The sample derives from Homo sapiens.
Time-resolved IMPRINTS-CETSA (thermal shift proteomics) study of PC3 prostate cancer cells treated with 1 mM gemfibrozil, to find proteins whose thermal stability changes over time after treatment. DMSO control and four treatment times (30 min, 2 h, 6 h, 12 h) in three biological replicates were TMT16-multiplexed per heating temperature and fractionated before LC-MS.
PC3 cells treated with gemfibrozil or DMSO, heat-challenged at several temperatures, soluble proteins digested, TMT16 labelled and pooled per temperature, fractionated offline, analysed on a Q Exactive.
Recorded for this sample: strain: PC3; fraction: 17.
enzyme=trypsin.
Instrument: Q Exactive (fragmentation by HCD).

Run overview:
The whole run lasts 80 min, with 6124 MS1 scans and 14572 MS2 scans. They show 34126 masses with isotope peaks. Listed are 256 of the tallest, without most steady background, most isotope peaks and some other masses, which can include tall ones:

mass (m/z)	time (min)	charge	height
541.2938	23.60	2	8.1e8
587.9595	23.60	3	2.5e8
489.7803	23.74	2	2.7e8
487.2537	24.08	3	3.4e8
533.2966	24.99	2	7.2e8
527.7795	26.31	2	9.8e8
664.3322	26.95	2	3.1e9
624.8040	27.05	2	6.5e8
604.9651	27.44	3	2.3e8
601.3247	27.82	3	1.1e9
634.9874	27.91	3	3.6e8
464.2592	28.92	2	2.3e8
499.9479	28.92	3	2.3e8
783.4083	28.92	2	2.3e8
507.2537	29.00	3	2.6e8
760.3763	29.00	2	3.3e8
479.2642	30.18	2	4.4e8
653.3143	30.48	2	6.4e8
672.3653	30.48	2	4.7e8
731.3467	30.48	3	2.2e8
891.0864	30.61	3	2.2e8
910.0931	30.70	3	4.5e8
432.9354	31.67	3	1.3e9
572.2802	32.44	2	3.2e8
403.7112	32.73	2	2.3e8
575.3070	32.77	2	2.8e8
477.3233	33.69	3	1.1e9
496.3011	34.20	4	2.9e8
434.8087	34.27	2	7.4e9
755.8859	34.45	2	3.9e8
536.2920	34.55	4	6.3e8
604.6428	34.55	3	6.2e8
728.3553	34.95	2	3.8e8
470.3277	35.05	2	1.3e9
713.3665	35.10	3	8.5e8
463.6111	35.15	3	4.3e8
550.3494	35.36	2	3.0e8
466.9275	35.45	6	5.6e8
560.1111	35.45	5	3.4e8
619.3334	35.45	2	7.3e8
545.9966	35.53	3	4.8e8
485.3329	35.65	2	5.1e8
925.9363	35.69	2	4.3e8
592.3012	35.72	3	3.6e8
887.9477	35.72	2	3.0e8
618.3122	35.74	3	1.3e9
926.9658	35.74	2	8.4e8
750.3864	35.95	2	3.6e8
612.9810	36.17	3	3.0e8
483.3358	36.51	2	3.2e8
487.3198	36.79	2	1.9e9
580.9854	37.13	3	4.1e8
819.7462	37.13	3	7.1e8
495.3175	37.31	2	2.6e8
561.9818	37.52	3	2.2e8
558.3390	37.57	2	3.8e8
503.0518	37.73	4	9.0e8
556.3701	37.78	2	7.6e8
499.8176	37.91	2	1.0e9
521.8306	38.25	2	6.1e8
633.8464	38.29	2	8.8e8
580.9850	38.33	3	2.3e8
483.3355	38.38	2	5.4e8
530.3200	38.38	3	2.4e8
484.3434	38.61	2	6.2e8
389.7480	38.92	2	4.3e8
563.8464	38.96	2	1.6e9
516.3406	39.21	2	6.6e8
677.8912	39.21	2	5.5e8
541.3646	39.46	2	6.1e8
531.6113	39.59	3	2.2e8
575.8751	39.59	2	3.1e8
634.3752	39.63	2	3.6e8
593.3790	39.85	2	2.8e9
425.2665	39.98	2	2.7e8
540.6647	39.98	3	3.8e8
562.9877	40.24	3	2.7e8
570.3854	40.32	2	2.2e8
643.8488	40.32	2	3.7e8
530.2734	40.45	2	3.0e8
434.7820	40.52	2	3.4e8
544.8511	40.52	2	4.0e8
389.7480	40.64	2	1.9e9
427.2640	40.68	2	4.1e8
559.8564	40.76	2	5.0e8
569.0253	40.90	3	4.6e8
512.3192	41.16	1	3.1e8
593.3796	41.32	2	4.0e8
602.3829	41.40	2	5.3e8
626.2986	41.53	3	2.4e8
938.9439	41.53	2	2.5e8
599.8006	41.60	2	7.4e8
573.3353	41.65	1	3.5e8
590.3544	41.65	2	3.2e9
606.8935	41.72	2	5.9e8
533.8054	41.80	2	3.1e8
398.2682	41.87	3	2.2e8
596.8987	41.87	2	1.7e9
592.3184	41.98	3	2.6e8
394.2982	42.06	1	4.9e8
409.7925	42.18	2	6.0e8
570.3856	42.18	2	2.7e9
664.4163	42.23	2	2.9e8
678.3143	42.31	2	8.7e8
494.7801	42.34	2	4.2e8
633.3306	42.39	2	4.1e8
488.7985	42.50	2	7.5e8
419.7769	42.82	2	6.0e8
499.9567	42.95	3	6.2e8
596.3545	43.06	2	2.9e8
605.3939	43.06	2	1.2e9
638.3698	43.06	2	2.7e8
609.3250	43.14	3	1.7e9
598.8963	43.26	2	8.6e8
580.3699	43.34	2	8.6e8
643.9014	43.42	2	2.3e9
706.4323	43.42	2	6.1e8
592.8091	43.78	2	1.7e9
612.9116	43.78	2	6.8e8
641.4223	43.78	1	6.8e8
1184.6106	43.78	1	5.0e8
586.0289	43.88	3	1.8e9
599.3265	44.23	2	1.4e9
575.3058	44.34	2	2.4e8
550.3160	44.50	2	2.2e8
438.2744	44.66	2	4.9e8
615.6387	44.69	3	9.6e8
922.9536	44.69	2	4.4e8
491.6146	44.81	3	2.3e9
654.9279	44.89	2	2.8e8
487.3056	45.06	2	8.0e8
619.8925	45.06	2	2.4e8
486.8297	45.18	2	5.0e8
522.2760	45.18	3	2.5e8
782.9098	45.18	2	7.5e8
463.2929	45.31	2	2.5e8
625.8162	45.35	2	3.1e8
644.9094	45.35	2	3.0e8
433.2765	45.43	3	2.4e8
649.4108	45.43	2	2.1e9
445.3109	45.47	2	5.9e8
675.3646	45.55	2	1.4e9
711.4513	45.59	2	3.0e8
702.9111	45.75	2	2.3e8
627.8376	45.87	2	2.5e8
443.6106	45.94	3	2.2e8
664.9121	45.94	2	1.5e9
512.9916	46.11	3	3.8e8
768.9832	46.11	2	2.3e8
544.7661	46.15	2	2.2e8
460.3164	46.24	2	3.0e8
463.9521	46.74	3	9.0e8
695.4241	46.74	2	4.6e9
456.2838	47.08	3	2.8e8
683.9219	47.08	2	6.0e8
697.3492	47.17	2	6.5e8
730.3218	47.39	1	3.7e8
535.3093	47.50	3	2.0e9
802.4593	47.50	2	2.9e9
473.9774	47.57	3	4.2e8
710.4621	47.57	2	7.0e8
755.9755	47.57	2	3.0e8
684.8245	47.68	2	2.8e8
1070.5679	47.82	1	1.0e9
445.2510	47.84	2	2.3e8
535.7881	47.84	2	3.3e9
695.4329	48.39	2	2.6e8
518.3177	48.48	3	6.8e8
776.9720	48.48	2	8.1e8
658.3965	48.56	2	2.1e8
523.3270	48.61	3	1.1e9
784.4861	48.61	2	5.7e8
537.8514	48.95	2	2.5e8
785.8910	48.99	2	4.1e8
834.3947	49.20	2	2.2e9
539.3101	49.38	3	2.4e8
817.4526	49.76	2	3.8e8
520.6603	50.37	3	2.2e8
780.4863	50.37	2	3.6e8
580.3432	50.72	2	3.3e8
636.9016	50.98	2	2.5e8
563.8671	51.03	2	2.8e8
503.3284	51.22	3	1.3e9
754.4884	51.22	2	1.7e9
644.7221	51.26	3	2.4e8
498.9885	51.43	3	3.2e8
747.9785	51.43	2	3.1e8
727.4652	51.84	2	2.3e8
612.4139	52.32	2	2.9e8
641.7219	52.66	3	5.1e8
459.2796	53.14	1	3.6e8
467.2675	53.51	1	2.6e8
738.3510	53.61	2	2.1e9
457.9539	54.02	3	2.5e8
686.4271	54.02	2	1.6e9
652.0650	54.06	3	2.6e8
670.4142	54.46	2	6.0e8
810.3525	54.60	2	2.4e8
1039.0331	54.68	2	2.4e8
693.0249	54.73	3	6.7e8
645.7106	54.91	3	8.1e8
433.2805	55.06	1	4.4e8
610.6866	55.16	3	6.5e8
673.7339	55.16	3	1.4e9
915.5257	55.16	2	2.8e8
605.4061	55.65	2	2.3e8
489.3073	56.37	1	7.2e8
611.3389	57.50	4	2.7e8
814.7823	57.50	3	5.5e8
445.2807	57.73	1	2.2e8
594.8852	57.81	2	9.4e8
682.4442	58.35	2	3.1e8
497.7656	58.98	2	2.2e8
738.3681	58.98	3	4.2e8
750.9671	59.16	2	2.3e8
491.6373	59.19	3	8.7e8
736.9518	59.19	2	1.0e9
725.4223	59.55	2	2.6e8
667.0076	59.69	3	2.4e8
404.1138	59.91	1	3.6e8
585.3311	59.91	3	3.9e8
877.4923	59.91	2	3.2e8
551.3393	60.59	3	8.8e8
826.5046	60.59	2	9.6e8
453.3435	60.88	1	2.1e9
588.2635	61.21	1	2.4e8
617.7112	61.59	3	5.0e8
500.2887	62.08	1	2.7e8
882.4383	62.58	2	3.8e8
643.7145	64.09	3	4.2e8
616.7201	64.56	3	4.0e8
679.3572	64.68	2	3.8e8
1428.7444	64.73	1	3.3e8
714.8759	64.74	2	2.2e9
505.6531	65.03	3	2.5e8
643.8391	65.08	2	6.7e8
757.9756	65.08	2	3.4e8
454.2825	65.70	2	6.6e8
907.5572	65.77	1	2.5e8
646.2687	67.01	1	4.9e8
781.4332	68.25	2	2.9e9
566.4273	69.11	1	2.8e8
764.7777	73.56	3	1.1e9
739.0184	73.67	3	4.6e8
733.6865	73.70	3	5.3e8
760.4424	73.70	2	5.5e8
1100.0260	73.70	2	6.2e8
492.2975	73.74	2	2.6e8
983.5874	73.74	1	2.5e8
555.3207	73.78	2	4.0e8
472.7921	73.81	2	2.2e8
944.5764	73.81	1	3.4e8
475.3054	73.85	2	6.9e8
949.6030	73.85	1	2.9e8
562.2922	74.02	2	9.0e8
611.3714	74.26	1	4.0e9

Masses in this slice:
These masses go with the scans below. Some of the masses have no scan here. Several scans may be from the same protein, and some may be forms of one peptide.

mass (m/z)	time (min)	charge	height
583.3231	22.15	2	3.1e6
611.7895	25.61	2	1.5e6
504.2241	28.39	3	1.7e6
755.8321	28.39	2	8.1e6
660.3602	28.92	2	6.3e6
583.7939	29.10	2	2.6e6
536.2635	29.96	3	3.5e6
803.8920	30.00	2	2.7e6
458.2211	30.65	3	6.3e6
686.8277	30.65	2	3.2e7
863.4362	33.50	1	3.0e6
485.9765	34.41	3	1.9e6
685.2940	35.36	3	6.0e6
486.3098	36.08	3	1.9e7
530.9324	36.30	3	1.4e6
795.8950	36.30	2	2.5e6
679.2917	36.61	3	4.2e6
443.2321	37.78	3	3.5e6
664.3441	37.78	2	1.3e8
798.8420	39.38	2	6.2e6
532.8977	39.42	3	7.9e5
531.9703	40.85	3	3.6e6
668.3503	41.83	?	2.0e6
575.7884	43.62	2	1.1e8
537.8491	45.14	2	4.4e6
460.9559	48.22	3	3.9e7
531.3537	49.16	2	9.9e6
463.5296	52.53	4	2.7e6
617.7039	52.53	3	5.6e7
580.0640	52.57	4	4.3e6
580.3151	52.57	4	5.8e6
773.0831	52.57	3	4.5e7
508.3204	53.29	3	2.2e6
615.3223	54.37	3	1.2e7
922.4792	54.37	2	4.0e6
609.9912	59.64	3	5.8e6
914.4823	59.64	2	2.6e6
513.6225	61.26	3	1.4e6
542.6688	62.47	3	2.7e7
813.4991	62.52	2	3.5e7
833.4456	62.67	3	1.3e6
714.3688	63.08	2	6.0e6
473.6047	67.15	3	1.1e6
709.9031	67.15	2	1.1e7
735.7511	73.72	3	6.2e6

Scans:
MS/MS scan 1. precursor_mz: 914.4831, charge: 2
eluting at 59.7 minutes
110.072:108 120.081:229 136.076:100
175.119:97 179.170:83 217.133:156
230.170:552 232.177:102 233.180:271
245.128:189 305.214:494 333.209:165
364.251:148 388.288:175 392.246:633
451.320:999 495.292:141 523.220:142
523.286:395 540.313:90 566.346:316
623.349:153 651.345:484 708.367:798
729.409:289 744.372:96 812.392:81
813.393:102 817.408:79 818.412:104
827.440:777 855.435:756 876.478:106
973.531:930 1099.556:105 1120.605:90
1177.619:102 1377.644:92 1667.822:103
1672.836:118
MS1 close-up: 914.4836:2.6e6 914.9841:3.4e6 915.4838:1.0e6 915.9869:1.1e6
What each peak is:
y1	451.320
y2	566.346
y3	729.409
y4	876.478
y5	973.531
y6	1120.605
y7	1177.619
b1	392.246
b2	523.286
b3	651.345
b4	708.367
b5	855.435
b7	1099.556
b9	1377.644
a1	364.251
a2	495.292
a3	623.349
a5	827.440
int. FP-CO	217.133
int. FP	245.128
int. PFYD	523.220
imm(F)	120.081
imm(Y)	136.076
intact tag	305.214
Proposed peptide: (tmtpro)-SMQGFPFYDK(tmtpro), probability 0.99
Protein: U1 small nuclear ribonucleoprotein A (SNRPA, P09012)

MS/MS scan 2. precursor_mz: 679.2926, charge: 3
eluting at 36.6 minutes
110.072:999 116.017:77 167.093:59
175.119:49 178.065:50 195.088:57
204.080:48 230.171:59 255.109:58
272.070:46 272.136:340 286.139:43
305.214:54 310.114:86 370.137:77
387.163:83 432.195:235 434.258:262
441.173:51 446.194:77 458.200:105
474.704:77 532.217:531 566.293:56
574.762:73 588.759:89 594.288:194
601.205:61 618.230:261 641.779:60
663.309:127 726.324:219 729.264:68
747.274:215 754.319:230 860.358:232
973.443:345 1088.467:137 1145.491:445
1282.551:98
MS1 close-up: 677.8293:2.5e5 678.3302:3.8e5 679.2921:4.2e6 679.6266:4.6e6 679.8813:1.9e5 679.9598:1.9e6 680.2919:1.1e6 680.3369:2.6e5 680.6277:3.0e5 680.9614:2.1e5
What each peak is:
y1	175.119
y2	272.136
y3	387.163
y4	458.200
y5	618.230
y6	747.274
y7	860.358
y8	973.443
y9	1088.467
y10	1145.491
y11	1282.551
y11^2+	641.779
b1	434.258
b2	594.288
b3	754.319
b4^2+	446.194
b5^2+	474.704
b6^2+	532.217
b7^2+	588.759
y2-NH3	255.109
y3-NH3	370.137
y4-NH3	441.173
y5-NH3	601.205
y6-H2O	729.264
a2	566.293
a3	726.324
int. HG-CO	167.093
int. HG	195.088
int. GDL	286.139
int. HGD	310.114
imm(H)	110.072
intact tag	305.214
Proposed peptide: (tmtpro)-EC(cam)C(cam)HGDLLEC(cam)ADD(-h2o)R, probability 0.90
Protein: Albumin (ALB, P02769, Bos taurus), a common contaminant

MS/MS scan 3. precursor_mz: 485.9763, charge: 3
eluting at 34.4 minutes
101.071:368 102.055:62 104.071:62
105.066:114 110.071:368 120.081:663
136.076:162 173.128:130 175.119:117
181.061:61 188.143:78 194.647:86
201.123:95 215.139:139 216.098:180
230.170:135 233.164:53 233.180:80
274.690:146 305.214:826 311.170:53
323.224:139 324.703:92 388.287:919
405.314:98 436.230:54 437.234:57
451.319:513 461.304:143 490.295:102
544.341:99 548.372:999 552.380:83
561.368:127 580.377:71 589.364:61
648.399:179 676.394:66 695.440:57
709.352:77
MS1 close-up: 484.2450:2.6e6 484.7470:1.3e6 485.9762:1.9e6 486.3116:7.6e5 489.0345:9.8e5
What each peak is:
y1	451.319
y2	548.372
y2^2+	274.690
y3	695.440
b2	201.123
b3-H2O	311.170
a2	173.128
int. SQK(tmtpro)	648.399
imm(Q)	101.071
imm(F)	120.081
intact tag	305.214
Proposed peptide: LSQK(tmtpro)FPK(tmtpro), probability 0.95
Protein: Albumin (ALB, P02769, Bos taurus), a common contaminant

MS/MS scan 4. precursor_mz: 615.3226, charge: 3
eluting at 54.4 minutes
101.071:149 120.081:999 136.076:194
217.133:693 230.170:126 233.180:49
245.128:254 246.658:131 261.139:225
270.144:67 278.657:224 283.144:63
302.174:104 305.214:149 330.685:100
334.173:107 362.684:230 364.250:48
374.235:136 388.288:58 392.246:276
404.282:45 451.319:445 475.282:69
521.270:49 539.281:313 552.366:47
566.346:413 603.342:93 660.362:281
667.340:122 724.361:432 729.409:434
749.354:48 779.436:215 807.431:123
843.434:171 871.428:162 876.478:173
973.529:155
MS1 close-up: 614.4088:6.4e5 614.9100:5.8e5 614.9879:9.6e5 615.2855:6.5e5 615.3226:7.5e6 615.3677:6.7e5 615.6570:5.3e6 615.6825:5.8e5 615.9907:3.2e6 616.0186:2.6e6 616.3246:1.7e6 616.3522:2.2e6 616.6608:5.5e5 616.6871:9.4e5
Relative to scan 1, this peptide measures about 15.99 Da heavier. Recurring here: that scan's b1, y1, y2, y3, y4 and y5. Shifted by that mass: that scan's b2 to 539.281, b3 to 667.340, b4 to 724.361, b5 to 871.428.
What each peak is:
y1	451.319
y2	566.346
y3	729.409
y4	876.478
y5	973.529
b1	392.246
b2	539.281
b3	667.340
b4	724.361
b5	871.428
b2-CH4SO	475.282
b2-H2O	521.270
b3-CH4SO	603.342
b4-CH4SO	660.362
b5-CH4SO	807.431
a1	364.250
a5	843.434
int. FP-CO	217.133
int. FP	245.128
imm(Q)	101.071
imm(F)	120.081
imm(Y)	136.076
intact tag	305.214
Proposed peptide: (tmtpro)-SM(ox)QGFPFYDK(tmtpro), probability 0.99
Protein: U1 small nuclear ribonucleoprotein A (SNRPA, P09012)

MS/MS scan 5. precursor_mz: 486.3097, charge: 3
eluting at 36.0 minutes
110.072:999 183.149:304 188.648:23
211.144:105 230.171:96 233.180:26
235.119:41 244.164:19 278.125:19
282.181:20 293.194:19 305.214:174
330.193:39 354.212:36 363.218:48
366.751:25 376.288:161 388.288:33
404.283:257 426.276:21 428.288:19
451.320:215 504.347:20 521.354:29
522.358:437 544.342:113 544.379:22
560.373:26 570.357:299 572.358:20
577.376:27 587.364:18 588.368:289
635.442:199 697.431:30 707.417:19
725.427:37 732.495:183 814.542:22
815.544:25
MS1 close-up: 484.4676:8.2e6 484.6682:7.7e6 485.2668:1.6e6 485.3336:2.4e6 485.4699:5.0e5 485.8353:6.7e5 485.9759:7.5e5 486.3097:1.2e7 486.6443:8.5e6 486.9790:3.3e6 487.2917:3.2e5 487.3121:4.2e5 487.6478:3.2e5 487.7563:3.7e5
What each peak is:
y1	451.320
y2	522.358
y3	635.442
y4	732.495
y4^2+	366.751
b1	404.283
b3	588.368
b4	725.427
b4^2+	363.218
y2-H2O	504.347
b3-H2O	570.357
b4-H2O	707.417
b4-H2O^2+	354.212
a1	376.288
a3	560.373
a4	697.431
int. PL-CO	183.149
int. PL	211.144
int. HP	235.119
int. PLA	282.181
imm(H)	110.072
intact tag	305.214
Proposed peptide: (tmtpro)-VT(-h2o)THPLAK(tmtpro), probability 0.65 or (tmtpro)-VTT(-h2o)HPLAK(tmtpro), probability 0.25
Too few site-determining ions to place the modification firmly.
Protein: Parkinson disease protein 7 (PARK7, Q99497)

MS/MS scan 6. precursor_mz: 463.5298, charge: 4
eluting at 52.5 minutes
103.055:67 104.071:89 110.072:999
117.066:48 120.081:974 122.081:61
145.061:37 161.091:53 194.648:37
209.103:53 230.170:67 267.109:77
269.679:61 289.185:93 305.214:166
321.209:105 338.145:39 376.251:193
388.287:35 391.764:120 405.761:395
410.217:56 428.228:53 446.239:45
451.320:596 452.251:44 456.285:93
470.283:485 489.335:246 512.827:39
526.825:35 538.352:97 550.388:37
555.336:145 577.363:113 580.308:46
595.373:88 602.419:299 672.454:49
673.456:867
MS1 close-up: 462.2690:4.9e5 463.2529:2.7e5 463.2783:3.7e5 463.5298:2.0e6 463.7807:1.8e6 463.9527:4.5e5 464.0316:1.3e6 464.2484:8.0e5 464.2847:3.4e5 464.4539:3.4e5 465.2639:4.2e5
What each peak is:
y1	451.320
y2	538.352
y2^2+	269.679
y3	595.373
b1	376.251
b2	489.335
b3	602.419
b4	673.456
b5^2+	405.761
b6^2+	470.283
b7^2+	526.825
b8^2+	555.336
y3-H2O	577.363
y3-H2O^2+	289.185
int. GS-CO	117.066
int. GS	145.061
int. AH	209.103
int. HE	267.109
int. AHE	338.145
imm(H)	110.072
imm(F)	120.081
intact tag	305.214
Proposed peptide: (tmtpro)-ALLAHEIGFGSK(tmtpro), probability 0.99
Protein: Parkinson disease protein 7 (PARK7, Q99497)

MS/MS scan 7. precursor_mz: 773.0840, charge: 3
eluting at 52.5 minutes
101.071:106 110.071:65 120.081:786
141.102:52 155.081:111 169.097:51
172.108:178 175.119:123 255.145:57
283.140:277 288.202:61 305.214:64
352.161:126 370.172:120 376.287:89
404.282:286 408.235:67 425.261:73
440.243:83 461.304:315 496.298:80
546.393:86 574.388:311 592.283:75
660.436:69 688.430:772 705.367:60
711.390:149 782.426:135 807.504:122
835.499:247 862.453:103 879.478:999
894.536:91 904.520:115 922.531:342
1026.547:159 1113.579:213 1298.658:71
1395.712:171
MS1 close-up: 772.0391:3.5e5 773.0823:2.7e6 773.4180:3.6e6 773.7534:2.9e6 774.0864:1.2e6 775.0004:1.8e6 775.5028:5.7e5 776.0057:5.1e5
What each peak is:
y1	175.119
y2	288.202
y3	425.261
y4	496.298
y6	711.390
y7	782.426
y8	879.478
y8^2+	440.243
y9	1026.547
y10	1113.579
y12	1298.658
y13	1395.712
b1	404.282
b2	461.304
b3	574.388
b4	688.430
b5	835.499
b6	922.531
y3-NH3	408.235
y8-NH3	862.453
b6-H2O	904.520
a1	376.287
a3	546.393
a4	660.436
a5	807.504
a6	894.536
int. PA-CO	141.102
int. PG	155.081
int. PA	169.097
int. PGQ	283.140
int. SPGQ	370.172
int. PASQAH	592.283
imm(Q)	101.071
imm(H)	110.071
imm(F)	120.081
intact tag	305.214
Proposed peptide: (tmtpro)-VGLNFSPGQSFPASQAHLR, probability 0.99
Protein: Alpha-2-macroglobulin (A2M, Q7SIH1, Bos taurus), a common contaminant

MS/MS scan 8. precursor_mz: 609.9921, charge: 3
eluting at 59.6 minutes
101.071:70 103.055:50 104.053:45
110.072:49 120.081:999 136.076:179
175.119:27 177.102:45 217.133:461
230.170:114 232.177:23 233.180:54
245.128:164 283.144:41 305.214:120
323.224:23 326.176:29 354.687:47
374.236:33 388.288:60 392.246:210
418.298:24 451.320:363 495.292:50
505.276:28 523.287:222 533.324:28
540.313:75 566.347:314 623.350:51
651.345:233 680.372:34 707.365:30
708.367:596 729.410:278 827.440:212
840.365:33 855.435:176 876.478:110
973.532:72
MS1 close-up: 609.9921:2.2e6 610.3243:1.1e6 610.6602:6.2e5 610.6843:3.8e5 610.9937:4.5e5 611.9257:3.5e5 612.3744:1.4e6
Same neutral mass as scan 1, in a different charge state and at about the same time. The peaks in common include scan 1's b3, b4, b5, y1, y2, y3, y4 and y5.
What each peak is:
y1	451.320
y2	566.347
y3	729.410
y4	876.478
y5	973.532
b1	392.246
b2	523.287
b3	651.345
b4	708.367
b5	855.435
b2-H2O	505.276
a2	495.292
a3	623.350
a4	680.372
a5	827.440
int. FP-CO	217.133
int. FP	245.128
imm(Q)	101.071
imm(M)	104.053
imm(F)	120.081
imm(Y)	136.076
intact tag	305.214
Proposed peptide: (tmtpro)-SMQGFPFYDK(tmtpro), probability 0.99
Protein: U1 small nuclear ribonucleoprotein A (SNRPA, P09012)

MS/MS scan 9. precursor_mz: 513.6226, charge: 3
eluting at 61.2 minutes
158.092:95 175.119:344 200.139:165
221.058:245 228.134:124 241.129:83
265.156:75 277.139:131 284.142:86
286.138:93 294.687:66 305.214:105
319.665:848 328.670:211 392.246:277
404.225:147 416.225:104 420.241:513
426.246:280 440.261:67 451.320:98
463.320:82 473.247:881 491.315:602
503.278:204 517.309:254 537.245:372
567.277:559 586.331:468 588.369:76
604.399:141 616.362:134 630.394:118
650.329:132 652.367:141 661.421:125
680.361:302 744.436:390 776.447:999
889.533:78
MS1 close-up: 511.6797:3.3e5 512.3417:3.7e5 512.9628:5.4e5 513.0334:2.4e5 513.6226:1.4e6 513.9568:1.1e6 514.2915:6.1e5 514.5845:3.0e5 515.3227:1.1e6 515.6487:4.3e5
What each peak is:
y1	175.119
y5	537.245
y6	650.329
b1	392.246
b2	491.315
b3	604.399
b4	661.421
b5	776.447
b6	889.533
y1-NH3	158.092
y4-CH4SO	416.225
y5-CH4SO	473.247
y6-CH4SO	586.331
a2	463.320
int. LGD	286.138
intact tag	305.214
Proposed peptide: (tmtpro)-SVLGDILGSAM(ox)R, probability 0.99
Protein: Alpha-2-macroglobulin (A2M, Q7SIH1, Bos taurus), a common contaminant

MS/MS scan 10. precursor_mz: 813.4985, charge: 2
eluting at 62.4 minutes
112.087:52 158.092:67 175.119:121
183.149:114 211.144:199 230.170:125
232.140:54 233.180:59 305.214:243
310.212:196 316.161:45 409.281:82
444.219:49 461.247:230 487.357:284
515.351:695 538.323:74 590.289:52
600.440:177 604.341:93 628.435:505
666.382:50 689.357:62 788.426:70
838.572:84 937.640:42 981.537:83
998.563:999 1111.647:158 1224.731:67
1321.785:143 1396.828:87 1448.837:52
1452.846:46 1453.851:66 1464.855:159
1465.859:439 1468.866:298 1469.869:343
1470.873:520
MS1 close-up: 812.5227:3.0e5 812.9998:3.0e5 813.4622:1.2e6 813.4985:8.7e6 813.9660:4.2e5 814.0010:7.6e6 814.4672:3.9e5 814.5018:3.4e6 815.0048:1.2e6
What each peak is:
y1	175.119
y2	232.140
y4	461.247
y5	590.289
y6	689.357
y7	788.426
y9	998.563
y10	1111.647
y11	1224.731
b2	515.351
b3	628.435
b5	838.572
b6	937.640
y1-NH3	158.092
y3-NH3	316.161
y4-NH3	444.219
y9-NH3	981.537
a2	487.357
a3	600.440
int. IP-CO	183.149
int. IP	211.144
int. PIV	310.212
int. PIVV	409.281
int. PIVVE	538.323
int. PIVVEQ	666.382
imm(R-NH3)	112.087
intact tag	305.214
Proposed peptide: (tmtpro)-PLIPIVVEQTGR, probability 0.99
Protein: ATP-dependent Clp protease proteolytic subunit, mitochondrial (CLPP, Q16740)

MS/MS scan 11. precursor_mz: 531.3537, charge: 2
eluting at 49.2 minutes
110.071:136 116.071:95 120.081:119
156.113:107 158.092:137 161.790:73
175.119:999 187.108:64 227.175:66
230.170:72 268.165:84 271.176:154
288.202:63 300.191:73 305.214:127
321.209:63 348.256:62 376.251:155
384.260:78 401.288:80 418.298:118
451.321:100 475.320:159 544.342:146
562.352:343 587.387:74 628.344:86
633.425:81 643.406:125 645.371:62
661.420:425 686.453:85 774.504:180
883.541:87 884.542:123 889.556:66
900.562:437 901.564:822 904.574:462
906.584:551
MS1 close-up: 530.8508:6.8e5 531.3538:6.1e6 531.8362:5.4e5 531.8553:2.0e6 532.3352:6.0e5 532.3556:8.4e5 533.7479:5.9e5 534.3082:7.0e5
What each peak is:
y1	175.119
y2	288.202
y3	401.288
y5	587.387
y6	686.453
b1	376.251
b2	475.320
b3	562.352
b4	661.420
b5	774.504
y1-NH3	158.092
y2-NH3	271.176
y3-NH3	384.260
b3-H2O	544.342
b4-H2O	643.406
a1	348.256
a4	633.425
int. VS	187.108
int. LL	227.175
int. SVL	300.191
intact tag	305.214
Proposed peptide: (tmtpro)-AVSVLLR, probability 0.99
Protein: Albumin (ALB, P02769, Bos taurus), a common contaminant

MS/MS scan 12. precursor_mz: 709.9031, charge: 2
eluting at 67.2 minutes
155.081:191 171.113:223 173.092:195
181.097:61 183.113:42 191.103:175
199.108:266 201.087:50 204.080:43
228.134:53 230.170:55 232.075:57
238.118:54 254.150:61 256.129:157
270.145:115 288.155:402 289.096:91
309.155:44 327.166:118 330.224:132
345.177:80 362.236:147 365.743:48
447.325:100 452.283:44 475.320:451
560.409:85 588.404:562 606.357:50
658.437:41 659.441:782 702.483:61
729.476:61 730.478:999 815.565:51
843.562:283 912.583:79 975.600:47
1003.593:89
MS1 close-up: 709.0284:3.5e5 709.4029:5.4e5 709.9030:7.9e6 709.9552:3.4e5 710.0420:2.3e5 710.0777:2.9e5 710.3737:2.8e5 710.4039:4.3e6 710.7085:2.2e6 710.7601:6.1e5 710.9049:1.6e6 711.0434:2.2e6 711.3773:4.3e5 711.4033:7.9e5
What each peak is:
y2	191.103
y3	288.155
y4	345.177
b1	362.236
b2	475.320
b3	588.404
b4	659.441
b5	730.478
b6	843.562
b7	1003.593
y2-H2O	173.092
y3-H2O	270.145
y4-H2O	327.166
a2	447.325
a3	560.409
a5	702.483
a6	815.565
a7	975.600
int. GP	155.081
int. PT-CO	171.113
int. PT-H2O	181.097
int. PT	199.108
int. C(cam)A-CO	204.080
int. C(cam)A	232.075
int. GPT-H2O	238.118
int. GPT	256.129
int. C(cam)AG	289.096
Proposed peptide: (tmtpro)-GLIAAIC(cam)AGPTA, probability 0.99
Protein: Parkinson disease protein 7 (PARK7, Q99497)

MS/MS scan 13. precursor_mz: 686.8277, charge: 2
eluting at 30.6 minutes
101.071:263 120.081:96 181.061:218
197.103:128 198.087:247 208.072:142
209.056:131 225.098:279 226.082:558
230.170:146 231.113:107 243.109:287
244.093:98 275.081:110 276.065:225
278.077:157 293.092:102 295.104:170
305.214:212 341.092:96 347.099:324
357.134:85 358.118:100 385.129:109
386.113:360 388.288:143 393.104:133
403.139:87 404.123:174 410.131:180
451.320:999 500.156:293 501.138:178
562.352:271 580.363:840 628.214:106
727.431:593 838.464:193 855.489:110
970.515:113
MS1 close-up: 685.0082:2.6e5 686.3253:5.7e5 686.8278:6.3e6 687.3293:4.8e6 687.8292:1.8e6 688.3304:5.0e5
What each peak is:
y1	451.320
y2	580.363
y3	727.431
y4	855.489
y5	970.515
b2	243.109
b3	403.139
y2-H2O	562.352
y4-NH3	838.464
b2-H2O	225.098
b2-NH3	226.082
b3-H2O	385.129
b3-NH3	386.113
b4-H2O	500.156
b4-NH3	501.138
b5-H2O	628.214
a1	101.071
int. DQ	244.093
int. NC(cam)	275.081
int. C(cam)D	276.065
int. C(cam)DQ	404.123
imm(F)	120.081
intact tag	305.214
Proposed peptide: QNC(cam)DQFEK(tmtpro), probability 0.99
Protein: Albumin (ALB, P02769, Bos taurus), a common contaminant

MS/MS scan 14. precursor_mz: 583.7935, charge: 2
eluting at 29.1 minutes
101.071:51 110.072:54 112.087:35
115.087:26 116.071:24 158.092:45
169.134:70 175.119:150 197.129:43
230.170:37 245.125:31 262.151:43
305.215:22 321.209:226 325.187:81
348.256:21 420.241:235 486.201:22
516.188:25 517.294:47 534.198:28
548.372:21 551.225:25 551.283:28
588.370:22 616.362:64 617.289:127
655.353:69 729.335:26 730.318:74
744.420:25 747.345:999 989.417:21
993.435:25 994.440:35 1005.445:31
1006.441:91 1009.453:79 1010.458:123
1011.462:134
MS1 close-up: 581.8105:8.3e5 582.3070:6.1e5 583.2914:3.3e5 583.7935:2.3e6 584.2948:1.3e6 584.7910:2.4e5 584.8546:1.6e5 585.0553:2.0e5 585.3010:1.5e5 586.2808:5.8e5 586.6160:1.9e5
What each peak is:
y1	175.119
y2	262.151
y4	551.225
y6	747.345
b1	420.241
b2	517.294
b3	616.362
y1-NH3	158.092
y2-NH3	245.125
y4-NH3	534.198
y6-H2O	729.335
y6-NH3	730.318
a3	588.370
int. PV-CO	169.134
int. PV	197.129
int. PVQ(deam)C(cam)	486.201
imm(R-NH3)	112.087
intact tag	305.215
Proposed peptide: (tmtpro)-DPVQ(deam)C(cam)SR, probability 0.98
Protein: Parkinson disease protein 7 (PARK7, Q99497)

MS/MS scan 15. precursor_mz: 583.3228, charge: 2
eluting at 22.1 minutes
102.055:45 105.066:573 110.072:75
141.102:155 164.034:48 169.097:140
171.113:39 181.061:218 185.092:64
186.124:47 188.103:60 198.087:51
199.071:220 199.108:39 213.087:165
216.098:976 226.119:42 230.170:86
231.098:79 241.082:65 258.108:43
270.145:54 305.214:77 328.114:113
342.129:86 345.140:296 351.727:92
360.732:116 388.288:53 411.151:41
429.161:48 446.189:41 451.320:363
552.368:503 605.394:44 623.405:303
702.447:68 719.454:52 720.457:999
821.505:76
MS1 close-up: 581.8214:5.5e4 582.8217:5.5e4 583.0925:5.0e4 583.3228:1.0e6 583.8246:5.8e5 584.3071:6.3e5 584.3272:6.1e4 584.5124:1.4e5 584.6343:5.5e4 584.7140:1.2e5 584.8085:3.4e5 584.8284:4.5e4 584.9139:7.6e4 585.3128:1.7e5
What each peak is:
y1	451.320
y2	552.368
y3	623.405
y4	720.457
y4^2+	360.732
y5	821.505
b2	216.098
b3	345.140
b4	446.189
y3-H2O	605.394
y4-H2O	702.447
y4-H2O^2+	351.727
b2-H2O	198.087
b2-NH3	199.071
b3-NH3	328.114
b4-NH3	429.161
a2	188.103
int. PA-CO	141.102
int. PA	169.097
int. TP-CO	171.113
int. TP	199.108
int. ET-H2O	213.087
int. ET	231.098
int. QE	258.108
int. TPA	270.145
imm(E)	102.055
intact tag	305.214
Proposed peptide: SQETPATK(tmtpro), probability 0.99
Protein: U1 small nuclear ribonucleoprotein A (SNRPA, P09012)

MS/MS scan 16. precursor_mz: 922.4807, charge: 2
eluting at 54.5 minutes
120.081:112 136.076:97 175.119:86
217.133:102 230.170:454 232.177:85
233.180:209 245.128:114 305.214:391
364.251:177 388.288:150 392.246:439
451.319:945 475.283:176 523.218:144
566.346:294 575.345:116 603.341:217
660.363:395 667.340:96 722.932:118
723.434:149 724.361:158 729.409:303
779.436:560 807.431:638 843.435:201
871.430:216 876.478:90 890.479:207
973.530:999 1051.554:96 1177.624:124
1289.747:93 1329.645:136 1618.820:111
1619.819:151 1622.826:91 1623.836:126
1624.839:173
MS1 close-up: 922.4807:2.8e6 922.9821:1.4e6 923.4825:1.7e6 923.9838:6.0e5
The same neutral mass as scan 4, at another charge and at about the same time. Shared peaks include scan 4's b3, b4, b5, y1, y2, y3, y4 and y5.
What each peak is:
y1	451.319
y2	566.346
y3	729.409
y4	876.478
y5	973.530
y7	1177.624
b1	392.246
b3	667.340
b4	724.361
b5	871.430
b2-CH4SO	475.283
b3-CH4SO	603.341
b4-CH4SO	660.363
b5-CH4SO	807.431
b7-CH4SO	1051.554
b9-CH4SO	1329.645
a1	364.251
a5	843.435
p-CH4SO^2+	890.479
int. FP-CO	217.133
int. FP	245.128
int. PFYD	523.218
imm(F)	120.081
imm(Y)	136.076
intact tag	305.214
Proposed peptide: (tmtpro)-SM(ox)QGFPFYDK(tmtpro), probability 0.99
Protein: U1 small nuclear ribonucleoprotein A (SNRPA, P09012)

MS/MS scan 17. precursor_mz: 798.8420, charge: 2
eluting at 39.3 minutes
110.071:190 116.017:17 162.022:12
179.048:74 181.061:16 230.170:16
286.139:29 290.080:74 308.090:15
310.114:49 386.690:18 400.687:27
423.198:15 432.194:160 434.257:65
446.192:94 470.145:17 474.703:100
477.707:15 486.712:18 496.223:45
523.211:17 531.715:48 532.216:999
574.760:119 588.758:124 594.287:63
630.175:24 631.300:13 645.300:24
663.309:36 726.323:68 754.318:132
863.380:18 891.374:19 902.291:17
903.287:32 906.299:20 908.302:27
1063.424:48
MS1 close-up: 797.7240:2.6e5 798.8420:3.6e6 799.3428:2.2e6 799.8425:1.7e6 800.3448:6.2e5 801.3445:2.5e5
Relative to scan 2, the neutral mass is about 439.19 Da lighter. Shared peaks include that scan's b1, b2, b3, b5^2+, b6^2+ and b7^2+. Shifted by that mass: that scan's y5 to 179.048 (y1 here), y6 to 308.090 (y2 here).
What each peak is:
y1	179.048
y2	308.090
b1	434.257
b2	594.287
b3	754.318
b4	891.374
b5^2+	474.703
b6	1063.424
b6^2+	532.216
b7^2+	588.758
b8^2+	645.300
y2-H2O	290.080
b6-H2O^2+	523.211
a3	726.323
a4	863.380
int. GDL	286.139
int. HGD	310.114
int. HGDL	423.198
int. C(cam)HGD	470.145
imm(H)	110.071
Proposed peptide: (tmtpro)-EC(cam)C(cam)HGDLLEC(cam), probability 0.99
Protein: Albumin (ALB, P02769, Bos taurus), a common contaminant

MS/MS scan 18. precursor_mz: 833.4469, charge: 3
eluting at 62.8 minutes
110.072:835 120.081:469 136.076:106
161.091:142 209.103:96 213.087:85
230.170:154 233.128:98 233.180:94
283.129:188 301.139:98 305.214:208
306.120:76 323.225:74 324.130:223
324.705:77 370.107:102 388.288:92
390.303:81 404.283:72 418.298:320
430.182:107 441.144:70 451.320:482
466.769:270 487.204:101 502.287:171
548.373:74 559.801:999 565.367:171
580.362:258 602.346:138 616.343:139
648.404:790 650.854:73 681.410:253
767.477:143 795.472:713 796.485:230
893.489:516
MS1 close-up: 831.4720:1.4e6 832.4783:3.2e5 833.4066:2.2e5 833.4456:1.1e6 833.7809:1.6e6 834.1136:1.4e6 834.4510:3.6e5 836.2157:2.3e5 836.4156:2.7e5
What each peak is:
y1	451.320
y2	580.362
y3	681.410
y5	893.489
b1	418.298
b2	565.367
b3	648.404
b4	795.472
b5^2+	466.769
b6^2+	502.287
b7^2+	559.801
b8^2+	616.343
a1	390.303
a4	767.477
int. HA	209.103
int. PD	213.087
int. HAD	324.130
imm(H)	110.072
imm(F)	120.081
intact tag	305.214
Proposed peptide: (tmtpro)-LFT(-h2o)FHADIC(cam)TLPDTEK(tmtpro), probability 0.90
Protein: Albumin (ALB, P02769, Bos taurus), a common contaminant

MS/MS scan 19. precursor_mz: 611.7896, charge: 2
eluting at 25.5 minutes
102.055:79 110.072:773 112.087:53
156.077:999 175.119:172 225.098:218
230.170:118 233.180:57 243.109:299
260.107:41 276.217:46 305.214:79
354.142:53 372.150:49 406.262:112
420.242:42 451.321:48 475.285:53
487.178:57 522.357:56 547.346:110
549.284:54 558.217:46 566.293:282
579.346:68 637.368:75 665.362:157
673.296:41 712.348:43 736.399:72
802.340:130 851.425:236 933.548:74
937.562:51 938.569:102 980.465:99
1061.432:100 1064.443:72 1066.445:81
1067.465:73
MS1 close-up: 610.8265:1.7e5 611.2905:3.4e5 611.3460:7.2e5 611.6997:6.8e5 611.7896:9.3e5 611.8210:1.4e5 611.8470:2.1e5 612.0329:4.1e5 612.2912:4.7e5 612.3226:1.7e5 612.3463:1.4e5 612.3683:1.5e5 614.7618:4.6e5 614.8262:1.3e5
What each peak is:
y1	156.077
y2	243.109
y3	372.150
y4	487.178
y5	558.217
b1	406.262
b2	566.293
b3	665.362
b4	736.399
b5	851.425
b6	980.465
y2-H2O	225.098
y3-H2O	354.142
a3	637.368
int. C(cam)V	260.107
imm(E)	102.055
imm(H)	110.072
intact tag	305.214
Proposed peptide: (tmtpro)-TC(cam)VADESH, probability 0.99
Protein: Albumin (ALB, P02769, Bos taurus), a common contaminant

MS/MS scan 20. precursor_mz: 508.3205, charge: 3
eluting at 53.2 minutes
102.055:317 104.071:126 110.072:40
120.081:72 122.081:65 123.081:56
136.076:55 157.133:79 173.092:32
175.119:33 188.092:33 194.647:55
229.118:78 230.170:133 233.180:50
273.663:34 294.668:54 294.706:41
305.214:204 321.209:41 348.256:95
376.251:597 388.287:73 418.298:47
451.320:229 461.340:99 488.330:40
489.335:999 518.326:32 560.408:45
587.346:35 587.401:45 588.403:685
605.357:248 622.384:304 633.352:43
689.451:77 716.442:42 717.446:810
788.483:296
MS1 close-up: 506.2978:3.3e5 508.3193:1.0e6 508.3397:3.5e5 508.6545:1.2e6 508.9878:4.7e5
What each peak is:
y1	451.320
y3	622.384
b1	376.251
b2	489.335
b3	588.403
b4	717.446
b5	788.483
y3-NH3	605.357
a1	348.256
a2	461.340
a3	560.408
a4	689.451
int. VE	229.118
imm(E)	102.055
intact tag	305.214
Proposed peptide: (tmtpro)-AIVEALNGK(tmtpro), probability 0.99
Protein: Parkinson disease protein 7 (PARK7, Q99497)

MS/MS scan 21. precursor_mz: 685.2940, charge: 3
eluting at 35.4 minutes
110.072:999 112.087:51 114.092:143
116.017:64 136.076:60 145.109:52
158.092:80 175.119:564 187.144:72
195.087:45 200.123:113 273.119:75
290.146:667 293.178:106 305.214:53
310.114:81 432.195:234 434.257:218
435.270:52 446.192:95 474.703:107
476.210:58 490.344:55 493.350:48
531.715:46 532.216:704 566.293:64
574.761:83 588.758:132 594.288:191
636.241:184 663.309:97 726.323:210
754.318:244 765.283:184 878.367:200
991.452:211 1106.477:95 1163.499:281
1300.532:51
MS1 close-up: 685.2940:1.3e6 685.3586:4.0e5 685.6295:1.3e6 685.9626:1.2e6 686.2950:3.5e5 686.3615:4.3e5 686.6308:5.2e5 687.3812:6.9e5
Relative to scan 2, the neutral mass is about 18.00 Da heavier. The peaks in common include scan 2's b1, b2, b3, b4^2+, b5^2+, b6^2+, b7^2+ and y1. Shifted by that mass: scan 2's y2 to 290.146, y4 to 476.210, y5 to 636.241, y6 to 765.283, y7 to 878.367.
What each peak is:
y1	175.119
y2	290.146
y4	476.210
y5	636.241
y6	765.283
y7	878.367
y8	991.452
y9	1106.477
y10	1163.499
b1	434.257
b2	594.288
b3	754.318
b4^2+	446.192
b5^2+	474.703
b6^2+	532.216
b7^2+	588.758
y1-NH3	158.092
y2-NH3	273.119
y5-NH3^2+	310.114
a2	566.293
a3	726.323
int. HG	195.087
imm(H)	110.072
imm(R-NH3)	112.087
intact tag	305.214
Proposed peptide: (tmtpro)-EC(cam)C(cam)HGDLLEC(cam)ADDR, probability 0.99
Protein: Albumin (ALB, P02769, Bos taurus), a common contaminant

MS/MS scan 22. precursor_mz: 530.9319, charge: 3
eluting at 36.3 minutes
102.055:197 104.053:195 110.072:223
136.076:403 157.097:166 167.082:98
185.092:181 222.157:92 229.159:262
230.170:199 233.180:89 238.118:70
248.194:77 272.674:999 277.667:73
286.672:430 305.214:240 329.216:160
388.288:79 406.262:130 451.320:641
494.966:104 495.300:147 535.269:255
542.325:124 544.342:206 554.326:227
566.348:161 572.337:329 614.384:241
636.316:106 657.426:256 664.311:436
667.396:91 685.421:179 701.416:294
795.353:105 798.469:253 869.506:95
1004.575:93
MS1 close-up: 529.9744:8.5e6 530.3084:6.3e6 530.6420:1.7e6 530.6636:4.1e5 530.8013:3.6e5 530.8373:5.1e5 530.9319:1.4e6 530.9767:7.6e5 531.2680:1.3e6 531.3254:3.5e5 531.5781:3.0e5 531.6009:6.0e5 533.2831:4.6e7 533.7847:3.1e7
What each peak is:
y1	451.320
y2	566.348
y3	667.396
b2	535.269
b3	664.311
b4	795.353
a3	636.316
imm(E)	102.055
imm(M)	104.053
intact tag	305.214
Proposed peptide: (tmtpro)-DDEMETDK(tmtpro), probability 0.99
Protein: Proteasome activator complex subunit 2 (PSME2, Q9UL46)

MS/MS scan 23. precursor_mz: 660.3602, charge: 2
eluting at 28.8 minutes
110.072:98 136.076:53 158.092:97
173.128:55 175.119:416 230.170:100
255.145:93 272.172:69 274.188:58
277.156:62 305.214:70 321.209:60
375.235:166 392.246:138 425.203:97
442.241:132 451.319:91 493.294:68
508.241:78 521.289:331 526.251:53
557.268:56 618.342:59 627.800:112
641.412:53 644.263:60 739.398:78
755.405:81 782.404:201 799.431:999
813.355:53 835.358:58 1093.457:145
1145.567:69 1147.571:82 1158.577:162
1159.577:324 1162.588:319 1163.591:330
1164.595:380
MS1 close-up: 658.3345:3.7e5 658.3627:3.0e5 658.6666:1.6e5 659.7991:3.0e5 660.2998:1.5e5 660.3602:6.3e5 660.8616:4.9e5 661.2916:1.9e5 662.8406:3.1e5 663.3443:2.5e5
What each peak is:
y1	175.119
y2	274.188
y3	375.235
y7	799.431
b1	392.246
b2	521.289
b3	618.342
y1-NH3	158.092
y7-NH3	782.404
a2	493.294
int. EPPT	425.203
int. PPTET	526.251
intact tag	305.214
Proposed peptide: (tmtpro)-SEPPTETVR, probability 0.99
Protein: Alpha-2-macroglobulin (A2M, Q7SIH1, Bos taurus), a common contaminant

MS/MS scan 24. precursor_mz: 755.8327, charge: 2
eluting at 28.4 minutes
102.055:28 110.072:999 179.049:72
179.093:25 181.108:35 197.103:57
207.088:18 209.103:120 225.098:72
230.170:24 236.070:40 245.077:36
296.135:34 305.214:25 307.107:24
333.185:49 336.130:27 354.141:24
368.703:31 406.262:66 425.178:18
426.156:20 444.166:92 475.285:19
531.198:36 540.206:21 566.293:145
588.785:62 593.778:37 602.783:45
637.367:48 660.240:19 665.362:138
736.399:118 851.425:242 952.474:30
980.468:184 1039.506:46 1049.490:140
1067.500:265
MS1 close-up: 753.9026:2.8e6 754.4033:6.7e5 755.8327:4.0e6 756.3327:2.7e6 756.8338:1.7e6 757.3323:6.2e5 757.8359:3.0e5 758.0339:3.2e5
Relative to scan 19, the neutral mass is about 288.09 Da heavier. Recurring here: scan 19's b1, b2, b3, b4, b5 and b6. Shifted by that mass: that scan's y1 to 444.166 (y4 here), y2 to 531.198 (y5 here), y3 to 660.240 (y6 here).
What each peak is:
y1	179.049
y2	236.070
y3	307.107
y4	444.166
y5	531.198
y6	660.240
b1	406.262
b2	566.293
b3	665.362
b4	736.399
b5	851.425
b6	980.468
b7	1067.500
b8^2+	602.783
y4-H2O	426.156
b7-H2O	1049.490
b8-H2O^2+	593.778
a3	637.367
a6	952.474
a7	1039.506
int. HA-CO	181.108
int. SH-CO	197.103
int. SH-H2O	207.088
int. HA	209.103
int. SH	225.098
int. DE	245.077
int. SHA	296.135
int. ESH-H2O	336.130
int. ESH	354.141
int. ESHA	425.178
imm(E)	102.055
imm(H)	110.072
intact tag	305.214
Proposed peptide: (tmtpro)-TC(cam)VADESHAGC(cam), probability 0.99
Protein: Albumin (ALB, P02769, Bos taurus), a common contaminant

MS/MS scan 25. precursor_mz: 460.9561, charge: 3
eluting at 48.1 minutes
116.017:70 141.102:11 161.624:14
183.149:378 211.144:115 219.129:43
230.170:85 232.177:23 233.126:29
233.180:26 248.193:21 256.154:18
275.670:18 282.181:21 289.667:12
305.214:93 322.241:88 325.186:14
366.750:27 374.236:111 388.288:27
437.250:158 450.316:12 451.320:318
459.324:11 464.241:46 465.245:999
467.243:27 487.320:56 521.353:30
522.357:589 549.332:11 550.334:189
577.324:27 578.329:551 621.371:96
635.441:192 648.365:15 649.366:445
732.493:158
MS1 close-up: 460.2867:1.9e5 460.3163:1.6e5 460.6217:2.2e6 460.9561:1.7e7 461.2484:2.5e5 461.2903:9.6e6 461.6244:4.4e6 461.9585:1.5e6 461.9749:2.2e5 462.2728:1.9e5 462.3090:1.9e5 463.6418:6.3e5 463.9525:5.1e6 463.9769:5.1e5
What each peak is:
y1	451.320
y3	635.441
y4	732.493
y4^2+	366.750
b3	578.329
b4	649.366
a3	550.334
a4	621.371
int. PAL	282.181
intact tag	305.214
Proposed peptide: (tmtpro)-MAAAPALK(tmtpro), probability 0.85
Protein: Alpha-mannosidase 2C1 (MAN2C1, Q9NTJ4)

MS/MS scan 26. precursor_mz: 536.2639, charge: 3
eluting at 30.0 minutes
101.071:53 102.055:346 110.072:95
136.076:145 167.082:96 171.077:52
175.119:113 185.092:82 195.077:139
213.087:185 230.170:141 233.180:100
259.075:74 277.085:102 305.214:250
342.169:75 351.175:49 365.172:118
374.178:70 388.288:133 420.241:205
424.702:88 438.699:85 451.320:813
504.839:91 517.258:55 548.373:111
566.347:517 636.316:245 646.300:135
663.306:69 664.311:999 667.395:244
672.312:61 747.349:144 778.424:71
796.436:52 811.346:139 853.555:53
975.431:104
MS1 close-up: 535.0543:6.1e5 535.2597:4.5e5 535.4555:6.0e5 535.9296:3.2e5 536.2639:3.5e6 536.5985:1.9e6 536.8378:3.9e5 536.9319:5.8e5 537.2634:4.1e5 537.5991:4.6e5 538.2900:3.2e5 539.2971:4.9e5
Compared with scan 22, this peptide measures about 16.00 Da heavier. The peaks in common include scan 22's b3, y1, y2 and y3. Shifted by that mass: scan 22's b4 to 811.346.
What each peak is:
y1	451.320
y2	566.347
y3	667.395
y4	796.436
b1	420.241
b3	664.311
b4	811.346
y4-H2O	778.424
b2-H2O	517.258
b3-H2O	646.300
b4-CH4SO	747.349
a3	636.316
int. EM(ox)-H2O	259.075
int. EM(ox)	277.085
imm(E)	102.055
intact tag	305.214
Proposed peptide: (tmtpro)-DDEM(ox)ETDK(tmtpro), probability 0.99
Protein: Proteasome activator complex subunit 2 (PSME2, Q9UL46)

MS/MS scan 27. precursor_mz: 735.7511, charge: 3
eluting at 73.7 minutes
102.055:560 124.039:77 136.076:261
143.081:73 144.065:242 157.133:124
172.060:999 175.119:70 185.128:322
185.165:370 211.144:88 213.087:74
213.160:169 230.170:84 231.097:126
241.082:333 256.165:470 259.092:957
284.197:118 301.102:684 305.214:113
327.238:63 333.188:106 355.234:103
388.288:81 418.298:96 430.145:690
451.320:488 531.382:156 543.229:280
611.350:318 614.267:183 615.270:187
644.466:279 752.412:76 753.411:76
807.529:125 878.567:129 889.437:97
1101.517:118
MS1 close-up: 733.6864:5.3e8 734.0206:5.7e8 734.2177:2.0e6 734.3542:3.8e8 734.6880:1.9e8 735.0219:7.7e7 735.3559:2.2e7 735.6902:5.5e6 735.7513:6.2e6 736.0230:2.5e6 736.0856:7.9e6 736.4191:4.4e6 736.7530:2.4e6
What each peak is:
y1	175.119
y3	333.188
y9	889.437
y11	1101.517
b1	418.298
b2	531.382
b3	644.466
b4	807.529
b5	878.567
imm(E)	102.055
imm(Y)	136.076
intact tag	305.214
Proposed peptide: (tmtpro)-LLIYAILPDGEVVGDSAR, probability 0.80
Protein: Alpha-2-macroglobulin (A2M, Q7SIH1, Bos taurus), a common contaminant, if the peptide is right

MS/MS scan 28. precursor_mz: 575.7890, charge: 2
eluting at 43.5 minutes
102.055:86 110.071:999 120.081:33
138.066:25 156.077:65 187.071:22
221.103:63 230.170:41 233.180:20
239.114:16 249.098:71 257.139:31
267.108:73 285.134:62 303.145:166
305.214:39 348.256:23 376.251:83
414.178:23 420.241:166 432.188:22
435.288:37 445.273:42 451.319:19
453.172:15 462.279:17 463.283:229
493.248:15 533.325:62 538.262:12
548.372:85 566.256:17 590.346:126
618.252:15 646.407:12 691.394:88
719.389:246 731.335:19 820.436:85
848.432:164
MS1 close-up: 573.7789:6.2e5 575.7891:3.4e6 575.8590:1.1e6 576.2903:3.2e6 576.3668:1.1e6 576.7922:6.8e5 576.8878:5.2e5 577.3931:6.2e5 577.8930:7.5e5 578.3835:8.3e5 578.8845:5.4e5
What each peak is:
y2	303.145
y3	432.188
y5	618.252
y6	731.335
b1	420.241
b2	533.325
b3	590.346
b4	719.389
b5	848.432
b6^2+	493.248
y2-H2O	285.134
y3-H2O	414.178
a4	691.394
a5	820.436
int. GE	187.071
int. EH-CO	239.114
int. EH-H2O	249.098
int. EH	267.108
int. GEEH	453.172
imm(E)	102.055
imm(H)	110.071
imm(F)	120.081
intact tag	305.214
Proposed peptide: (tmtpro)-DLGEEHF, probability 0.99
Protein: Albumin (ALB, P02769, Bos taurus), a common contaminant

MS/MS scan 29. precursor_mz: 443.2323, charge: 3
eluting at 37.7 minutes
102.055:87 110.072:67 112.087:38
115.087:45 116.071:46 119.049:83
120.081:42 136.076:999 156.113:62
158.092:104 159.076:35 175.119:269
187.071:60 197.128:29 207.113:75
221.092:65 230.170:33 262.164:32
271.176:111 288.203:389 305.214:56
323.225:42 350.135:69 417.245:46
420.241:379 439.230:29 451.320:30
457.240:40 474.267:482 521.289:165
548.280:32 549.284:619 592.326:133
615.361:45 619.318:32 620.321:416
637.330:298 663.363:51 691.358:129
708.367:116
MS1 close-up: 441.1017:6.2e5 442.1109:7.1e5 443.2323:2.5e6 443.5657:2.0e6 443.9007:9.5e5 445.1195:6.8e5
What each peak is:
y1	175.119
y2	288.203
y3	417.245
y4	474.267
y5	637.330
y6	708.367
b1	420.241
b2	549.284
b3	620.321
b4	691.358
y1-NH3	158.092
y2-NH3	271.176
y4-NH3	457.240
y5-H2O	619.318
a2	521.289
a3	592.326
a4	663.363
int. GE-CO	159.076
int. GE	187.071
int. YG	221.092
int. YGE	350.135
imm(E)	102.055
imm(R-NH3)	112.087
imm(Y)	136.076
intact tag	305.214
Proposed peptide: (tmtpro)-DEAAYGELR, probability 0.99
Protein: Proteasome activator complex subunit 2 (PSME2, Q9UL46)

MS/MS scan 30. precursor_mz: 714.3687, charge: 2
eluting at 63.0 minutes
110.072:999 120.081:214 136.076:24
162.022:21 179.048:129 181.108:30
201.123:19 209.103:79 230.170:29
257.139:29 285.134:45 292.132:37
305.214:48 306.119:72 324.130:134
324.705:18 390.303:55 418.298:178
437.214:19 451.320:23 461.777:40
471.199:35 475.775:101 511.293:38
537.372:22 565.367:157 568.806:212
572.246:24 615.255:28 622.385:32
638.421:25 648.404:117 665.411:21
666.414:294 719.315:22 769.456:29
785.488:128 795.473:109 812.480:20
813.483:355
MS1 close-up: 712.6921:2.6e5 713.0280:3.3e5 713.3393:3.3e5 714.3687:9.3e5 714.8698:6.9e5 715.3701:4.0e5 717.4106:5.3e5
What each peak is:
y1	179.048
y2	292.132
y5	615.255
b1	418.298
b2	565.367
b3	666.414
b4	813.483
b5^2+	475.775
b6^2+	511.293
b7^2+	568.806
b3-H2O	648.404
b4-H2O	795.473
a1	390.303
a2	537.372
a3	638.421
a4	785.488
int. HA-CO	181.108
int. HA	209.103
int. FH-CO	257.139
int. FH	285.134
int. HAD	324.130
int. HADI	437.214
int. FHAD	471.199
imm(H)	110.072
imm(F)	120.081
intact tag	305.214
Proposed peptide: (tmtpro)-LFTFHADIC(cam), probability 0.99
Protein: Albumin (ALB, P02769, Bos taurus), a common contaminant

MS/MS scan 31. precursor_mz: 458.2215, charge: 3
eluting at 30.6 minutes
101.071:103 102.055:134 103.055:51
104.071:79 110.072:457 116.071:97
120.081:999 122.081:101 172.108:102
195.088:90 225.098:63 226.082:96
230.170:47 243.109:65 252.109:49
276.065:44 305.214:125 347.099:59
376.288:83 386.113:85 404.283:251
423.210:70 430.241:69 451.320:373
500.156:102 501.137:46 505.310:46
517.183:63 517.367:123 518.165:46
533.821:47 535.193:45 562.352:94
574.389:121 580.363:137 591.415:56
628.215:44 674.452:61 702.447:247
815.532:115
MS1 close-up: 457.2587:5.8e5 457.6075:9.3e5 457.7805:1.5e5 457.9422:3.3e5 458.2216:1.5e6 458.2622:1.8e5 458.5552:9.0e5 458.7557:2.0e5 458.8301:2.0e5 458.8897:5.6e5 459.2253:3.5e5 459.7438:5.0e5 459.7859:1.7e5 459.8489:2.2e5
Same neutral mass as scan 13, in a different charge state and at about the same time. Recurring here: that scan's b2, y1 and y2.
What each peak is:
y1	451.320
y2	580.363
b2	243.109
b4	518.165
y2-H2O	562.352
b2-H2O	225.098
b2-NH3	226.082
b3-NH3	386.113
b4-H2O	500.156
b4-NH3	501.137
b5-H2O	628.215
a1	101.071
int. C(cam)D	276.065
imm(E)	102.055
imm(F)	120.081
intact tag	305.214
Proposed peptide: QNC(cam)DQFEK(tmtpro), probability 0.99
Protein: Albumin (ALB, P02769, Bos taurus), a common contaminant

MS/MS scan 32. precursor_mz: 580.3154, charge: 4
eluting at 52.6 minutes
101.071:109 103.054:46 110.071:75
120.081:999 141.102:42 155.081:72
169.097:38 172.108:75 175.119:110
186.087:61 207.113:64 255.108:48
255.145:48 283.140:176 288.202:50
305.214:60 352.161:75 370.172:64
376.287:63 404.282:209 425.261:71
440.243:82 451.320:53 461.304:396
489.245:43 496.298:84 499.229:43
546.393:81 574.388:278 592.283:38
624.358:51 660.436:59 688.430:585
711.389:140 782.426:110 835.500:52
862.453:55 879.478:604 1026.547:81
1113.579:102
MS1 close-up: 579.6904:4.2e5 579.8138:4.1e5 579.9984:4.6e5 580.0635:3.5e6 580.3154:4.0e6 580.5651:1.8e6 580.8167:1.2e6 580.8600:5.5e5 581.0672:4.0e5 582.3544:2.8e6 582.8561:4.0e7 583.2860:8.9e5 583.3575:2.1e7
What each peak is:
y1	175.119
y2	288.202
y3	425.261
y4	496.298
y5	624.358
y6	711.389
y7	782.426
y8	879.478
y8^2+	440.243
y9	1026.547
y10	1113.579
b1	404.282
b2	461.304
b3	574.388
b4	688.430
b5	835.500
y8-NH3	862.453
a1	376.287
a3	546.393
a4	660.436
int. PA-CO	141.102
int. PG	155.081
int. PA	169.097
int. GQ	186.087
int. PGQ	283.140
int. SPGQ	370.172
int. PASQAH	592.283
imm(Q)	101.071
imm(H)	110.071
imm(F)	120.081
intact tag	305.214
Proposed peptide: (tmtpro)-VGLNFSPGQSFPASQAHLR as its M+1 isotope, probability 0.99
Protein: Alpha-2-macroglobulin (A2M, Q7SIH1, Bos taurus), a common contaminant

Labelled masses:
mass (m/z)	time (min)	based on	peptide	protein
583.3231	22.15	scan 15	SQETPATK(tmtpro)	SNRPA
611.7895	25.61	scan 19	(tmtpro)-TC(cam)VADESH	ALB of Bos taurus, a contaminant
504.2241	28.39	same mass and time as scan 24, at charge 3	(tmtpro)-TC(cam)VADESHAGC(cam)	ALB of Bos taurus, a contaminant
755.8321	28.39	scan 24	(tmtpro)-TC(cam)VADESHAGC(cam)	ALB of Bos taurus, a contaminant
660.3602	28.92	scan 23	(tmtpro)-SEPPTETVR	A2M of Bos taurus, a contaminant
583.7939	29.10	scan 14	(tmtpro)-DPVQ(deam)C(cam)SR	PARK7
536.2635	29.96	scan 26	(tmtpro)-DDEM(ox)ETDK(tmtpro)	PSME2
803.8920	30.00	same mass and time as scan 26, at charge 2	(tmtpro)-DDEM(ox)ETDK(tmtpro)	PSME2
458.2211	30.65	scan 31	QNC(cam)DQFEK(tmtpro)	ALB of Bos taurus, a contaminant
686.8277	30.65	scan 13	QNC(cam)DQFEK(tmtpro)	ALB of Bos taurus, a contaminant
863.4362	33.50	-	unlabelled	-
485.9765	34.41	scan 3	LSQK(tmtpro)FPK(tmtpro)	ALB of Bos taurus, a contaminant
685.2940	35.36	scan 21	(tmtpro)-EC(cam)C(cam)HGDLLEC(cam)ADDR	ALB of Bos taurus, a contaminant
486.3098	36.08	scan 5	(tmtpro)-VT(-h2o)THPLAK(tmtpro) (site uncertain)	PARK7
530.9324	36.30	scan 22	(tmtpro)-DDEMETDK(tmtpro)	PSME2
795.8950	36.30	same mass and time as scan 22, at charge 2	(tmtpro)-DDEMETDK(tmtpro)	PSME2
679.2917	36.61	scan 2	(tmtpro)-EC(cam)C(cam)HGDLLEC(cam)ADD(-h2o)R	ALB of Bos taurus, a contaminant
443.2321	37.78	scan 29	(tmtpro)-DEAAYGELR	PSME2
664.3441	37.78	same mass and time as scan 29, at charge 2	(tmtpro)-DEAAYGELR	PSME2
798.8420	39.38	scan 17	(tmtpro)-EC(cam)C(cam)HGDLLEC(cam)	ALB of Bos taurus, a contaminant
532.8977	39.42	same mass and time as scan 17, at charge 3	(tmtpro)-EC(cam)C(cam)HGDLLEC(cam)	ALB of Bos taurus, a contaminant
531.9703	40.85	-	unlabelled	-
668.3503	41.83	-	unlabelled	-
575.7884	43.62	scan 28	(tmtpro)-DLGEEHF	ALB of Bos taurus, a contaminant
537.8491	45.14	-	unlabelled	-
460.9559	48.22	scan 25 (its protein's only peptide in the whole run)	(tmtpro)-MAAAPALK(tmtpro)	MAN2C1 (rests on one peptide)
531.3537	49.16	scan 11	(tmtpro)-AVSVLLR	ALB of Bos taurus, a contaminant
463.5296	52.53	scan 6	(tmtpro)-ALLAHEIGFGSK(tmtpro)	PARK7
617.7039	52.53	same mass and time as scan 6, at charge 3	(tmtpro)-ALLAHEIGFGSK(tmtpro)	PARK7
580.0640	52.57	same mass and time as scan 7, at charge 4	(tmtpro)-VGLNFSPGQSFPASQAHLR	A2M of Bos taurus, a contaminant
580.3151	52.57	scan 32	(tmtpro)-VGLNFSPGQSFPASQAHLR as its M+1 isotope	A2M of Bos taurus, a contaminant
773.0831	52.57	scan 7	(tmtpro)-VGLNFSPGQSFPASQAHLR	A2M of Bos taurus, a contaminant
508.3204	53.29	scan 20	(tmtpro)-AIVEALNGK(tmtpro)	PARK7
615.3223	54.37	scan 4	(tmtpro)-SM(ox)QGFPFYDK(tmtpro)	SNRPA
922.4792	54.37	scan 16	(tmtpro)-SM(ox)QGFPFYDK(tmtpro)	SNRPA
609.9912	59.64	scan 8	(tmtpro)-SMQGFPFYDK(tmtpro)	SNRPA
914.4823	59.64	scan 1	(tmtpro)-SMQGFPFYDK(tmtpro)	SNRPA
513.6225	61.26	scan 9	(tmtpro)-SVLGDILGSAM(ox)R	A2M of Bos taurus, a contaminant
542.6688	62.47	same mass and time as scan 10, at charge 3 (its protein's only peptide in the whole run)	(tmtpro)-PLIPIVVEQTGR	CLPP (rests on one peptide)
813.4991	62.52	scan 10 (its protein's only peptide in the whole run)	(tmtpro)-PLIPIVVEQTGR	CLPP (rests on one peptide)
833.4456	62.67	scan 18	(tmtpro)-LFT(-h2o)FHADIC(cam)TLPDTEK(tmtpro)	ALB of Bos taurus, a contaminant
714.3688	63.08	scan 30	(tmtpro)-LFTFHADIC(cam)	ALB of Bos taurus, a contaminant
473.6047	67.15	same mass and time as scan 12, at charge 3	(tmtpro)-GLIAAIC(cam)AGPTA	PARK7
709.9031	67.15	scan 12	(tmtpro)-GLIAAIC(cam)AGPTA	PARK7
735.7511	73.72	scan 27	(tmtpro)-LLIYAILPDGEVVGDSAR (uncertain)	A2M of Bos taurus, a contaminant, if the peptide is right

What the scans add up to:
- Scans 1, 4, 8, 15 and 16: 2 peptides of U1 small nuclear ribonucleoprotein A (SNRPA, P09012). These scans cover residues 71-80 and 115-122 of its 282 residues.
- Scans 2, 3, 11, 13, 17, 18, 19, 21, 24, 28, 30 and 31: 10 peptides of Albumin (ALB, P02769, Bos taurus), a common contaminant. These scans cover residues 37-43, 76-86, 242-248, 267-280, 365-371, 413-420 and 529-544 of its 607 residues.
- Scans 5, 6, 12, 14 and 20: 5 peptides of Parkinson disease protein 7 (PARK7, Q99497). These scans cover residues 42-48, 100-130 and 167-175 of its 189 residues.
- Scans 7, 9, 23 and 32: 3 peptides of Alpha-2-macroglobulin (A2M, Q7SIH1, Bos taurus), a common contaminant. These scans cover residues 568-586, 726-734 and 986-997 of its 1510 residues. Scan 27 may belong here too.
- Scans 22, 26 and 29: 2 peptides of Proteasome activator complex subunit 2 (PSME2, Q9UL46). These scans cover residues 75-82 and 195-203 of its 239 residues.